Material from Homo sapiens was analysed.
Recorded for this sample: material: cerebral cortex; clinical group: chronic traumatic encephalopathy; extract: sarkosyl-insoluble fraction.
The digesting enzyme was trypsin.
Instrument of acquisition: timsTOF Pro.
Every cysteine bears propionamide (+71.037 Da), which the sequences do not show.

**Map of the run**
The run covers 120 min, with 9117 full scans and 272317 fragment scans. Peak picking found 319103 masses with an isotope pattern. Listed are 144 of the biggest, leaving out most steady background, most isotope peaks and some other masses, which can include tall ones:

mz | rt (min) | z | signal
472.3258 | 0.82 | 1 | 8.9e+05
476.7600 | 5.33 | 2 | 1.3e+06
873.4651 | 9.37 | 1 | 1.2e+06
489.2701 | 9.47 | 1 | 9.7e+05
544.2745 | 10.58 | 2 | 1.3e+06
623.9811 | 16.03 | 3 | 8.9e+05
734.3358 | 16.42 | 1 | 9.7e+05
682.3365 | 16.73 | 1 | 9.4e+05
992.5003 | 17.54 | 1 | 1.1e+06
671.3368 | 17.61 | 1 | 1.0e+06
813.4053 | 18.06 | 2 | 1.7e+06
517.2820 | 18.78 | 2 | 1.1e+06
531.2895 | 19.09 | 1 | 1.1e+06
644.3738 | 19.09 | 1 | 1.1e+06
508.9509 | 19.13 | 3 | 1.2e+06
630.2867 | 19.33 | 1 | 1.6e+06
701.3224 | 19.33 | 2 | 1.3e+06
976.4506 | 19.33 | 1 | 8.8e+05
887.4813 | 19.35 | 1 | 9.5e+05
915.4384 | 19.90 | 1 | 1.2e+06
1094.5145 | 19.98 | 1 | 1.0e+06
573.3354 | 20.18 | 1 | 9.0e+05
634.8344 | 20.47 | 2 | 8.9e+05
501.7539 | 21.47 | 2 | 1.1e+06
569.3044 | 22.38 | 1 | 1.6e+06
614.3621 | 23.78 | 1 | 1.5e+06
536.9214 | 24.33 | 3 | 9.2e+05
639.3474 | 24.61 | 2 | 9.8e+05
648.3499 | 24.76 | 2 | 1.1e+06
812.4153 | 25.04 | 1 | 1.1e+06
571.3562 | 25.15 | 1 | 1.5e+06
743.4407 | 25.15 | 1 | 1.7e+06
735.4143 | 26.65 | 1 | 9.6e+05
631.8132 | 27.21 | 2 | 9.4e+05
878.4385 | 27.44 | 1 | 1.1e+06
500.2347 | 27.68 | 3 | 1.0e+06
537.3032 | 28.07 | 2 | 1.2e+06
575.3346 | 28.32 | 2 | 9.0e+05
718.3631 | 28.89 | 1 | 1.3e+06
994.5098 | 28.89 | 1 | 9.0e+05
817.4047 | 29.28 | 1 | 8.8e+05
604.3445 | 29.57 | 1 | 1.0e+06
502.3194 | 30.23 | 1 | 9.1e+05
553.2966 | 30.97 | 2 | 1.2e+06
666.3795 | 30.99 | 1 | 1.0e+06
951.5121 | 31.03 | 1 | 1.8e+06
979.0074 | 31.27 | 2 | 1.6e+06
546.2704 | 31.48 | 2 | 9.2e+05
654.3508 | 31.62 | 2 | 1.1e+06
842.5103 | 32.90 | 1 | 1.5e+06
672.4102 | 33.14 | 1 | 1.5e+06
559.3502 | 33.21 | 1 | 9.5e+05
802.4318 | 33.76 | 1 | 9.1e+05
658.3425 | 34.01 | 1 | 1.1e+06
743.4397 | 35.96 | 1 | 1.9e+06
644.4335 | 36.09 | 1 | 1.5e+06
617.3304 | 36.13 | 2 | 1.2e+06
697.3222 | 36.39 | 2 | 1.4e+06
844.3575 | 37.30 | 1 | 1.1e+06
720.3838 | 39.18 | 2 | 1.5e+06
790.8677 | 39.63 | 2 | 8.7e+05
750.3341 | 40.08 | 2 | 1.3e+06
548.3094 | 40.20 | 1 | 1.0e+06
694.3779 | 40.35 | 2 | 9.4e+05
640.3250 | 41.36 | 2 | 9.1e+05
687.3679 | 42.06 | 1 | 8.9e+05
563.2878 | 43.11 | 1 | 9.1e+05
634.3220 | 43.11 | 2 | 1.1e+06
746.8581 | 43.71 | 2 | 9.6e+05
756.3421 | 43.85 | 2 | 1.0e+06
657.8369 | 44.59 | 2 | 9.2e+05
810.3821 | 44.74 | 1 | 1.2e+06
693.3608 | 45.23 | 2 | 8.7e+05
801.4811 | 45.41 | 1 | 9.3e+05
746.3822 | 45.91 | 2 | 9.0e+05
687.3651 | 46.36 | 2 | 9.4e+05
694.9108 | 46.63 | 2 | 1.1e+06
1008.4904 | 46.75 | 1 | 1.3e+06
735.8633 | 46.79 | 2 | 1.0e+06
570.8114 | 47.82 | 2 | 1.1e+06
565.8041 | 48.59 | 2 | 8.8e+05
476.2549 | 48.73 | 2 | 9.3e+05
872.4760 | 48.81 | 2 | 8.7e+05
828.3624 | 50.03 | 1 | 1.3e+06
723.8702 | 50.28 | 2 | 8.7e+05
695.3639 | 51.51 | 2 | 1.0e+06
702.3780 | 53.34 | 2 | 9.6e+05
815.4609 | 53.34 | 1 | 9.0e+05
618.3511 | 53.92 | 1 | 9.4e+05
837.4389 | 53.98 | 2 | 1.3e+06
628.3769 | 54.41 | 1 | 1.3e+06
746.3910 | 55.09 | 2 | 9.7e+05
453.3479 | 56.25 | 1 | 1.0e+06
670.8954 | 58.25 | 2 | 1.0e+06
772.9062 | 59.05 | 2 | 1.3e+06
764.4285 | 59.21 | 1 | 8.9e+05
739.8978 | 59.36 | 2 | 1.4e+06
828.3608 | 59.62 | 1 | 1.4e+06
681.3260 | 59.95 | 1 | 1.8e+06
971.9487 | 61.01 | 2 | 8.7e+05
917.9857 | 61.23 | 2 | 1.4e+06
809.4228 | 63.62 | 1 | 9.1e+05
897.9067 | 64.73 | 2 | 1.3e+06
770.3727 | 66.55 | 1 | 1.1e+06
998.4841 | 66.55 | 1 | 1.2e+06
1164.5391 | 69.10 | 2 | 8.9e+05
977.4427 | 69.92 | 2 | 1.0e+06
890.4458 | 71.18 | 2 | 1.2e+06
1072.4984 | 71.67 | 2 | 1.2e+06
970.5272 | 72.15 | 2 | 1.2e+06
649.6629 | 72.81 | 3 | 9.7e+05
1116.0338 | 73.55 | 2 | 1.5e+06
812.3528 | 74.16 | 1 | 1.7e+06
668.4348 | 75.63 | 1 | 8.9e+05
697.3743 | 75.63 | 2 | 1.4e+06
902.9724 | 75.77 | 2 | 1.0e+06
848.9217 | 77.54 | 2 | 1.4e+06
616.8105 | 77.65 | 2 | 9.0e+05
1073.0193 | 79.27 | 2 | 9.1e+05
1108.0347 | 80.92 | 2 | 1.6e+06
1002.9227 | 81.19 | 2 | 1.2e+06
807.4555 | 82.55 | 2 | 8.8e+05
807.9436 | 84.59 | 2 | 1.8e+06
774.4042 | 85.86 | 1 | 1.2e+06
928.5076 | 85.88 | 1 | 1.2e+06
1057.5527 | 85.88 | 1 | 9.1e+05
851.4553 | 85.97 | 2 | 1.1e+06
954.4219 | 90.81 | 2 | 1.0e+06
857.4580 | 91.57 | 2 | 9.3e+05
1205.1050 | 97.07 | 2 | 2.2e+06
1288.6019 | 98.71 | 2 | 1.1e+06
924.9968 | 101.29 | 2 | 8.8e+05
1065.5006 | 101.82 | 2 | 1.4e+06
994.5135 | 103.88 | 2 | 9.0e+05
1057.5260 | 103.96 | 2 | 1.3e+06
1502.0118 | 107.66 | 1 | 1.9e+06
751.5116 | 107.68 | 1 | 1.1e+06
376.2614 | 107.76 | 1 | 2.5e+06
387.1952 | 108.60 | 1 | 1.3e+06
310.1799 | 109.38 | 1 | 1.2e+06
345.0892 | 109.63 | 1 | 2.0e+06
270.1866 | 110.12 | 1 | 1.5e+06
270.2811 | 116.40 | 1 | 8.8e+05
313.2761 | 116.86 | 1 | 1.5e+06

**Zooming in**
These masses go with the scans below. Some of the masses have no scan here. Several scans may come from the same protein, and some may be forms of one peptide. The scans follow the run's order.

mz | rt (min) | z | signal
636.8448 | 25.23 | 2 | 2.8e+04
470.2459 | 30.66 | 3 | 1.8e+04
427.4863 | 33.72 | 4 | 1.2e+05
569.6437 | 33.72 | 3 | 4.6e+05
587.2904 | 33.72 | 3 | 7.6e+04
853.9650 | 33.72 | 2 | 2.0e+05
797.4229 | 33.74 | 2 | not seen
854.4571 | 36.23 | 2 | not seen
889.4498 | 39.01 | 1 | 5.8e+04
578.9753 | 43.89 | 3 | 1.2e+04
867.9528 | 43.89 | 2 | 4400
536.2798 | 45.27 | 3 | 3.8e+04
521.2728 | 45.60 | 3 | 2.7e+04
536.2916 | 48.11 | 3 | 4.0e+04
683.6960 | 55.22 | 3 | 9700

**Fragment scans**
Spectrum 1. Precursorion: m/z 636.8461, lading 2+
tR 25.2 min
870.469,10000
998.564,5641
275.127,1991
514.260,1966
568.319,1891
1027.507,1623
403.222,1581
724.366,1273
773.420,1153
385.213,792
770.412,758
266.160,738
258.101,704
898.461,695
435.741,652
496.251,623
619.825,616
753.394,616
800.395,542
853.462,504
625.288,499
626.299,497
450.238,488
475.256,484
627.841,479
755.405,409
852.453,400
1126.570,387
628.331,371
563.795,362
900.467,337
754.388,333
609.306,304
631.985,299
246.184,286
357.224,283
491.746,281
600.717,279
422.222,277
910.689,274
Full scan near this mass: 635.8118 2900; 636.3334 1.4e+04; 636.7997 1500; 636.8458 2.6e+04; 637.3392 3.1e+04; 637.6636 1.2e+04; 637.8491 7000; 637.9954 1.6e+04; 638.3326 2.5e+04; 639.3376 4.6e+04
Assignment: HHKPGGGQVEVK, probability 99%
Fragment annotation: 246.184 is y2; 266.160 is internal HK; 275.127 is b2; 385.213 is b3-H2O; 403.222 is b3; 435.741 is y9^2; 496.251 is internal PGGGQV; 514.260 is b10^2; 563.795 is b11^2; 568.319 is y11^2; 627.841 is prec-H2O^2; 628.331 is prec-NH3^2; 755.405 is y8-H2O; 773.420 is y8; 852.453 is y9-H2O; 853.462 is y9-NH3; 870.469 is y9; 898.461 is b9; 998.564 is y10; 1027.507 is b10; 1126.570 is b11

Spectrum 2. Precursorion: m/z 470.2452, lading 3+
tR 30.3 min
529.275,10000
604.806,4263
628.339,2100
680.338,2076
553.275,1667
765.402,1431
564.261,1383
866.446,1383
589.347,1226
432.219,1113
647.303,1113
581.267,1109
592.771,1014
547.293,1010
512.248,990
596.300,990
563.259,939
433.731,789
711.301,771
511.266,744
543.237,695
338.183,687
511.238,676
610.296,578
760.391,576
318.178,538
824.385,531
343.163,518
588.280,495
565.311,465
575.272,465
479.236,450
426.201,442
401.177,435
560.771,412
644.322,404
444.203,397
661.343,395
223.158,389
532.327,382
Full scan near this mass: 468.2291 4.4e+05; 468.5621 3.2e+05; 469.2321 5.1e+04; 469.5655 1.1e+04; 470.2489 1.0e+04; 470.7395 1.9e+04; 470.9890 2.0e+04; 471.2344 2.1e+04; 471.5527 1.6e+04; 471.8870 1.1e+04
Assignment: SLDNITHVPGGGNK, probability 99%
Fragment annotation: 318.178 is y3; 338.183 is internal THV; 343.163 is internal LDN; 432.219 is y5; 433.731 is y9^2; 512.248 is y6-NH3; 529.275 is y6; 547.293 is y11^2; 596.300 is y12-NH3^2; 604.806 is y12^2; 628.339 is y7; 644.322 is b6; 661.343 is y13^2; 765.402 is y8; 866.446 is y9

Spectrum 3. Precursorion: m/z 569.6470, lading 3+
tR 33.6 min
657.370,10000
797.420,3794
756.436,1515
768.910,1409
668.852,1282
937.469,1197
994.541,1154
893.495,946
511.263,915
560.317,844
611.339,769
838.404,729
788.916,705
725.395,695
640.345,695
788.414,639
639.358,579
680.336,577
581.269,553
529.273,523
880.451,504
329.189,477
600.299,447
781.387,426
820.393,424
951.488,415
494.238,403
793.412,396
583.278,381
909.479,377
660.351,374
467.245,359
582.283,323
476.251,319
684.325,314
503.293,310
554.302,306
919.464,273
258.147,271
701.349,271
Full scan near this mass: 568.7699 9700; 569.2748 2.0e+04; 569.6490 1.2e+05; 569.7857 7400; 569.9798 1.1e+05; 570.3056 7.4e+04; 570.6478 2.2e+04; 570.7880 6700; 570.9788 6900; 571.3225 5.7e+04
Assignment: IGSLDNITHVPGGGNKK, probability 99%
Fragment annotation: 258.147 is b3; 329.189 is y7^2; 467.245 is b9-H2O^2; 476.251 is b9^2; 503.293 is y5; 511.263 is internal PGGGNK; 560.317 is y6; 582.283 is b6-H2O; 583.278 is b6-NH3; 600.299 is b6; 611.339 is y12^2; 640.345 is y7-NH3; 657.370 is y7; 668.852 is y13^2; 725.395 is y14^2; 756.436 is y8; 768.910 is y15^2; 788.414 is y16-H2O^2; 788.916 is y16-NH3^2; 797.420 is y16^2; 893.495 is y9; 951.488 is b9; 994.541 is y10

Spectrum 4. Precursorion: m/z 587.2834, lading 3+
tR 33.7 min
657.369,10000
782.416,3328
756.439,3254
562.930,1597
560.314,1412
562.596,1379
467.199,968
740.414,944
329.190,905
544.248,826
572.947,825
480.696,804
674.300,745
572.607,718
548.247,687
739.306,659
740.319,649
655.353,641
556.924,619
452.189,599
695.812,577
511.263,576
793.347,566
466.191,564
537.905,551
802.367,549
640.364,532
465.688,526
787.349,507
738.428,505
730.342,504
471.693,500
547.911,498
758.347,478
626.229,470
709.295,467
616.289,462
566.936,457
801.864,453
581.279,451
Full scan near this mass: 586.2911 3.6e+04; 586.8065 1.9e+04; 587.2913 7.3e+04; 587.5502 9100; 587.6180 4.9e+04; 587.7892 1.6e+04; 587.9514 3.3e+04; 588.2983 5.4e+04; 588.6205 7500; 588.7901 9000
Assignment: IGSLDNITHVPGGGNKK + an iron(III) ion in place of three protons (+52.911 Da) (site open), probability 40% or something else, probability 60%
Fragment annotation: 329.190 is y7^2; 511.263 is internal PGGGNK; 560.314 is y6; 581.279 is prec-H2O^3; 657.369 is y7; 756.439 is y8

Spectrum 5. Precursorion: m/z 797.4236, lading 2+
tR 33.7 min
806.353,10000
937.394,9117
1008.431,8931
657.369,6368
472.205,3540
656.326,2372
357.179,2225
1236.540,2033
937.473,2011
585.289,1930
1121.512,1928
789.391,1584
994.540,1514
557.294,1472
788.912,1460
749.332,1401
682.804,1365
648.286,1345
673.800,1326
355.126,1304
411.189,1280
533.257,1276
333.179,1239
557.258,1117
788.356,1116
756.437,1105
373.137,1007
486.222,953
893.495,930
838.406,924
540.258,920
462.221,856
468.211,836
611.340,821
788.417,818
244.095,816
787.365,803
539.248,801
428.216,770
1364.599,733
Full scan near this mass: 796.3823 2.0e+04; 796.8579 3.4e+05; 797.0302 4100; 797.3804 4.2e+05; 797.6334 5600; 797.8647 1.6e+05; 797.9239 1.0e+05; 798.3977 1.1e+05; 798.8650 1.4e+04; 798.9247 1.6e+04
Relative to scan 3, this peptide measures about 113.09 Da lighter. Shared peaks include that scan's y7, y8, y9, y10 and y12^2. Moved by the same mass: that scan's b9 to 838.406 (b8 here).
Assignment: GSLDNITHVPGGGNKK, probability 90%
Fragment annotation: 411.189 is b8-NH3^2; 611.340 is y12^2; 657.369 is y7; 756.437 is y8; 788.417 is prec-H2O^2; 788.912 is prec-NH3^2; 838.406 is b8; 893.495 is y9; 937.473 is b9; 994.540 is y10

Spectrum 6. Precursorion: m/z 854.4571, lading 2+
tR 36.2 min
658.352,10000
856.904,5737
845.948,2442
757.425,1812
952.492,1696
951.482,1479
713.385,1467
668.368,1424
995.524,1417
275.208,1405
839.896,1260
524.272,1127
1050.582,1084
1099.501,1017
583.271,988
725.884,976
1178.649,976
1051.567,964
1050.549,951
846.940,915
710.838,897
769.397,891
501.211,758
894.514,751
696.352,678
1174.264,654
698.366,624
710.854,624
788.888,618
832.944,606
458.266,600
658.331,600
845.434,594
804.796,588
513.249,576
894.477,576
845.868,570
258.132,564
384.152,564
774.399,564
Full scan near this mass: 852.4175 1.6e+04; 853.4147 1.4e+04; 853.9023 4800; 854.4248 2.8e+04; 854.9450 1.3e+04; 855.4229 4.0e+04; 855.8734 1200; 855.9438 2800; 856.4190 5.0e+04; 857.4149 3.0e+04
Compared with scan 3, this peptide measures about 0.98 Da heavier. Recurring here: scan 3's b9. Shifted by that mass, divided by the ion's charge: scan 3's y7 to 658.352, y8 to 757.425, y9 to 894.477, y10 to 995.524, y14^2 to 725.884.
Assignment: IGSLDNITHVPGGGN(deam)KK, probability 85% or something else, probability 15%
Fragment annotation: 275.208 is y2; 384.152 is internal PGGGN(deam); 583.271 is b6-NH3; 658.352 is y7; 696.352 is b7-NH3; 713.385 is b7; 725.884 is y14^2; 757.425 is y8; 769.397 is y15^2; 845.434 is prec-H2O^2; 845.948 is prec-NH3^2; 894.477 is y9; 951.482 is b9; 952.492 is b9 M+1; 995.524 is y10; 1050.549 is b10

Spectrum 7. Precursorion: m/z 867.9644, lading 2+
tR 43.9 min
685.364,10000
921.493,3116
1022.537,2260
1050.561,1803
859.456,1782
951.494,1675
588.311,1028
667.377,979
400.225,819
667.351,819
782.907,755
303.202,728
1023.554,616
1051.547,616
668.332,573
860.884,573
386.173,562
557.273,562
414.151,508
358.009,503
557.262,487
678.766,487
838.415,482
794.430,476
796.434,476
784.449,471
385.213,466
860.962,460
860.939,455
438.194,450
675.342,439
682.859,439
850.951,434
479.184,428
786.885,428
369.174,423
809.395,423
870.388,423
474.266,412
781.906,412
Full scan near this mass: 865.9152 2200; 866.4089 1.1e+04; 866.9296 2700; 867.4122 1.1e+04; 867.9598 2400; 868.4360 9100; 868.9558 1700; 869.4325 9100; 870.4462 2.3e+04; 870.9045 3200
Against scan 3, the neutral mass is about 28.00 Da heavier. Shared peaks include scan 3's b9. Moved by the same mass, divided by the ion's charge: that scan's y6 to 588.311, y7 to 685.364, y9 to 921.493, y10 to 1022.537, y13^2 to 682.859.
Assignment: IGSLDNITHVPGGGNK(fo)K, probability 85% or IGSLDNITHVPGGGNKK(fo), probability 5%
Positional isomers that this scan does not fully resolve.
Fragment annotation, taking the likeliest candidate: 303.202 is y2; 400.225 is y3-NH3; 474.266 is y4; 588.311 is y6; 668.332 is y7-NH3; 682.859 is y13^2; 685.364 is y7; 782.907 is y15^2; 859.456 is prec-NH3^2; 921.493 is y9; 951.494 is b9; 1022.537 is y10; 1050.561 is b10

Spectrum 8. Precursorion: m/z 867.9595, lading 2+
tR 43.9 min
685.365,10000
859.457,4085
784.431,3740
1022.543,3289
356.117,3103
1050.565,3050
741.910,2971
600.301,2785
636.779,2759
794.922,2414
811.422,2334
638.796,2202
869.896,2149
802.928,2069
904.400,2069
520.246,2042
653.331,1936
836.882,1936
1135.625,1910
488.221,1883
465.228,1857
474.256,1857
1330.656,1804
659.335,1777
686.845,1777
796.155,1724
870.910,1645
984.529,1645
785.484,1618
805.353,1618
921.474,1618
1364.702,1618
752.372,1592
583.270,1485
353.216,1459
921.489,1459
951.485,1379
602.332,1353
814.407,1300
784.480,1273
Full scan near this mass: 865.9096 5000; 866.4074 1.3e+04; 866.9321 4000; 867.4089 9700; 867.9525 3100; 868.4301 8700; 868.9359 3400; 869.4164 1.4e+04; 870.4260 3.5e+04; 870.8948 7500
Same precursor as scan 7 and at about the same time. Shared peaks include scan 7's b9, b10, y7, y9 and y10.
Assignment: IGSLDNITHVPGGGNK(fo)K, probability 70% or IGSLDNITHVPGGGNKK(fo), probability 10% or something else, probability 20%
Positional isomers that this scan does not fully resolve.
Fragment annotation, taking the likeliest candidate: 353.216 is b4-H2O; 583.270 is b6-NH3; 600.301 is b6; 685.365 is y7; 784.431 is y8; 794.922 is b16^2; 811.422 is y16^2; 859.457 is prec-NH3^2; 921.489 is y9; 951.485 is b9; 1022.543 is y10; 1050.565 is b10; 1135.625 is y11; 1364.702 is y13

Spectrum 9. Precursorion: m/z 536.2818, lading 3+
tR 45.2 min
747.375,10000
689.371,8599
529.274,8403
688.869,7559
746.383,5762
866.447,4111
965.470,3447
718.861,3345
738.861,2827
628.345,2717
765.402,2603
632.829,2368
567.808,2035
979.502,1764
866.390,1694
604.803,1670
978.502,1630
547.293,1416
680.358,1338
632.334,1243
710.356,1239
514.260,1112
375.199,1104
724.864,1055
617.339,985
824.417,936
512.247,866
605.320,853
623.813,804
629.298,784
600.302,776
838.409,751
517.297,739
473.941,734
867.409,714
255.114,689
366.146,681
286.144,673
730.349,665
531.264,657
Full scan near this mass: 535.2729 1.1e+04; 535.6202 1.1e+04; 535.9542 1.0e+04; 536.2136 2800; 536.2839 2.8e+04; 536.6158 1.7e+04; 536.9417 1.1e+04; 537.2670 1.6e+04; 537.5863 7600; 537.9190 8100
Relative to scan 2, the neutral mass is about 198.11 Da heavier. The peaks in common include scan 2's y6, y7, y8, y9, y11^2 and y12^2.
Assignment: IGS(fo)LDNITHVPGGGNK, probability 90%
Fragment annotation: 286.144 is b3; 375.199 is y4; 512.247 is y6-NH3; 514.260 is b5; 529.274 is y6; 531.264 is b10-NH3^2; 547.293 is y11^2; 604.803 is y12^2; 628.345 is y7; 710.356 is y14-NH3^2; 718.861 is y14^2; 738.861 is y15-NH3^2; 747.375 is y15^2; 765.402 is y8; 824.417 is b8-H2O; 866.447 is y9; 979.502 is b9

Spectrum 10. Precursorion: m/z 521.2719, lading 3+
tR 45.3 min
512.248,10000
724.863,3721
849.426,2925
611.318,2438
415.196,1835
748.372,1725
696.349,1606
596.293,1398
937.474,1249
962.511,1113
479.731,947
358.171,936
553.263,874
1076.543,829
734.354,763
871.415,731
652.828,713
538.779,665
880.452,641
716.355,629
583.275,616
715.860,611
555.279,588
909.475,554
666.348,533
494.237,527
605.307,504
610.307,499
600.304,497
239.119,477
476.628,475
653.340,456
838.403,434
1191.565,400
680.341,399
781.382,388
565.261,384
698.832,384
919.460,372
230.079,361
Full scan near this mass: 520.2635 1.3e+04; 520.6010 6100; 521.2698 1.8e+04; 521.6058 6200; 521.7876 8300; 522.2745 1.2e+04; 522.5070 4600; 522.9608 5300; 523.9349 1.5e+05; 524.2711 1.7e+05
Relative to scan 3, this peptide measures about 145.13 Da lighter. Recurring here: scan 3's b6. Shifted by that mass: that scan's y5 to 358.171 (y4 here), y6 to 415.196 (y5 here), y7 to 512.248 (y6 here), y8 to 611.318 (y7 here), y9 to 748.372 (y8 here).
Assignment: IGSLDNITHVPGGGN(-nh3)K, probability 70% or something else, probability 30%
Fragment annotation: 230.079 is internal DN; 358.171 is y4; 415.196 is y5; 512.248 is y6; 538.779 is y11^2; 583.275 is b6-NH3; 596.293 is y12^2; 600.304 is b6; 611.318 is y7; 652.828 is y13^2; 696.349 is y14^2; 715.860 is y15-H2O^2; 716.355 is y15-NH3^2; 724.863 is y15^2; 748.372 is y8; 849.426 is y9; 962.511 is y10; 1076.543 is y11; 1191.565 is y12

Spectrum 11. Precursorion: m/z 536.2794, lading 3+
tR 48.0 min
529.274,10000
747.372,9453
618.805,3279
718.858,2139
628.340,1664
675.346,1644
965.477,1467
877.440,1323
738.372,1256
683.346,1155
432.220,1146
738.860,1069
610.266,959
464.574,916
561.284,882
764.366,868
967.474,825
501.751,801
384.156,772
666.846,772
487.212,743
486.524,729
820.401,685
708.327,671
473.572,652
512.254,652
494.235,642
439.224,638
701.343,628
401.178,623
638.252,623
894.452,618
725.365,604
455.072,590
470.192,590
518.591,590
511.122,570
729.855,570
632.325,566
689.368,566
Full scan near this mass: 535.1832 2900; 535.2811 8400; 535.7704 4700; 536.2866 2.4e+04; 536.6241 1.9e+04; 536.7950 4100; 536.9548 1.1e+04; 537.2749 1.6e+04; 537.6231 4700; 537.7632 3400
Same precursor as scan 9, but 3 min later. A modification may sit on another residue here, which would move the fragments between the two sites. Recurring here: that scan's y6, y7, y14^2 and y15^2.
Assignment: IGSLDNIT(fo)HVPGGGNK, probability 85% or something else, probability 15%
Fragment annotation: 432.220 is y5; 494.235 is internal NIT(fo)H; 512.254 is y6-NH3; 529.274 is y6; 561.284 is y11^2; 618.805 is y12^2; 628.340 is y7; 675.346 is y13^2; 718.858 is y14^2; 738.372 is y15-H2O^2; 738.860 is y15-NH3^2; 747.372 is y15^2; 894.452 is y9

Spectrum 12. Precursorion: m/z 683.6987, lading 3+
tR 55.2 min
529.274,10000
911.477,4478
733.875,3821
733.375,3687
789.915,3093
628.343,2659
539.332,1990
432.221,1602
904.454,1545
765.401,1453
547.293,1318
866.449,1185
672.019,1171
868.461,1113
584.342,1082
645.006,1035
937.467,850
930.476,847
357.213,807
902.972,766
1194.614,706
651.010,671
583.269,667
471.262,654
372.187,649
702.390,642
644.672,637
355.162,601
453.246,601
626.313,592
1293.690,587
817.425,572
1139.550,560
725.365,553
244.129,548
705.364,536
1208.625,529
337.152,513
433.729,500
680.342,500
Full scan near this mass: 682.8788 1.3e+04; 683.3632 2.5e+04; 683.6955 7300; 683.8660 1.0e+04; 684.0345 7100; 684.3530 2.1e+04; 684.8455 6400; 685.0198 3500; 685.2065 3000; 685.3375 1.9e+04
Assignment: VQSK(fo)IGSLDNITHVPGGGNK, probability 45% or VQS(fo)KIGSLDNITHVPGGGNK, probability 30% or (fo)-VQSKIGSLDNITHVPGGGNK, probability 10%
Positional isomers that this scan does not fully resolve.
Fragment annotation, taking the likeliest candidate: 244.129 is y2-NH3; 357.213 is internal SK(fo)I; 372.187 is internal QSK(fo); 432.221 is y5; 433.729 is y9^2; 453.246 is b4-H2O; 471.262 is b4; 529.274 is y6; 547.293 is y11^2; 584.342 is b5; 628.343 is y7; 733.375 is y15^2; 733.875 is y15^2 M+1; 765.401 is y8; 789.915 is y16^2; 866.449 is y9; 902.972 is y18-NH3^2; 911.477 is y18^2

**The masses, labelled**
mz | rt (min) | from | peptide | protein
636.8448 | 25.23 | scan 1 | HHKPGGGQVEVK | MAPT
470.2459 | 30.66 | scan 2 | SLDNITHVPGGGNK | MAPT
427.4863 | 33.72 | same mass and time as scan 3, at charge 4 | IGSLDNITHVPGGGNKK | MAPT
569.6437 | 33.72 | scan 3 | IGSLDNITHVPGGGNKK | MAPT
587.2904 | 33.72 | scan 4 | IGSLDNITHVPGGGNKK with an iron(III) ion in place of three protons (+52.911 Da) (unlocalised) (only a guess) | MAPT, if the peptide is right
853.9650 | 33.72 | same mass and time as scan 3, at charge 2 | IGSLDNITHVPGGGNKK | MAPT
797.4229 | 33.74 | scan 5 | GSLDNITHVPGGGNKK | MAPT
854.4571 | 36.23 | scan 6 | IGSLDNITHVPGGGN(deam)KK | MAPT
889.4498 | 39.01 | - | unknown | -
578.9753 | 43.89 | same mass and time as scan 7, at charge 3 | IGSLDNITHVPGGGNK(fo)K (site uncertain) | MAPT
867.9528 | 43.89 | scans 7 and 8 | IGSLDNITHVPGGGNK(fo)K (site uncertain) | MAPT
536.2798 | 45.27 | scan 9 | IGS(fo)LDNITHVPGGGNK | MAPT
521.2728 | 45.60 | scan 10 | IGSLDNITHVPGGGN(-nh3)K (uncertain) | MAPT, if the peptide is right
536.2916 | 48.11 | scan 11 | IGSLDNIT(fo)HVPGGGNK | MAPT
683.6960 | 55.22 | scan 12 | VQSK(fo)IGSLDNITHVPGGGNK (site uncertain) | MAPT

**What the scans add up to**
- Scans 1, 2, 3, 5, 6, 7, 8, 9, 11 and 12: 6 peptides of Microtubule-associated protein tau (MAPT, P10636). These scans cover residues 646-657 and 667-687 of its 758 residues. Scans 4 and 10 may belong here too.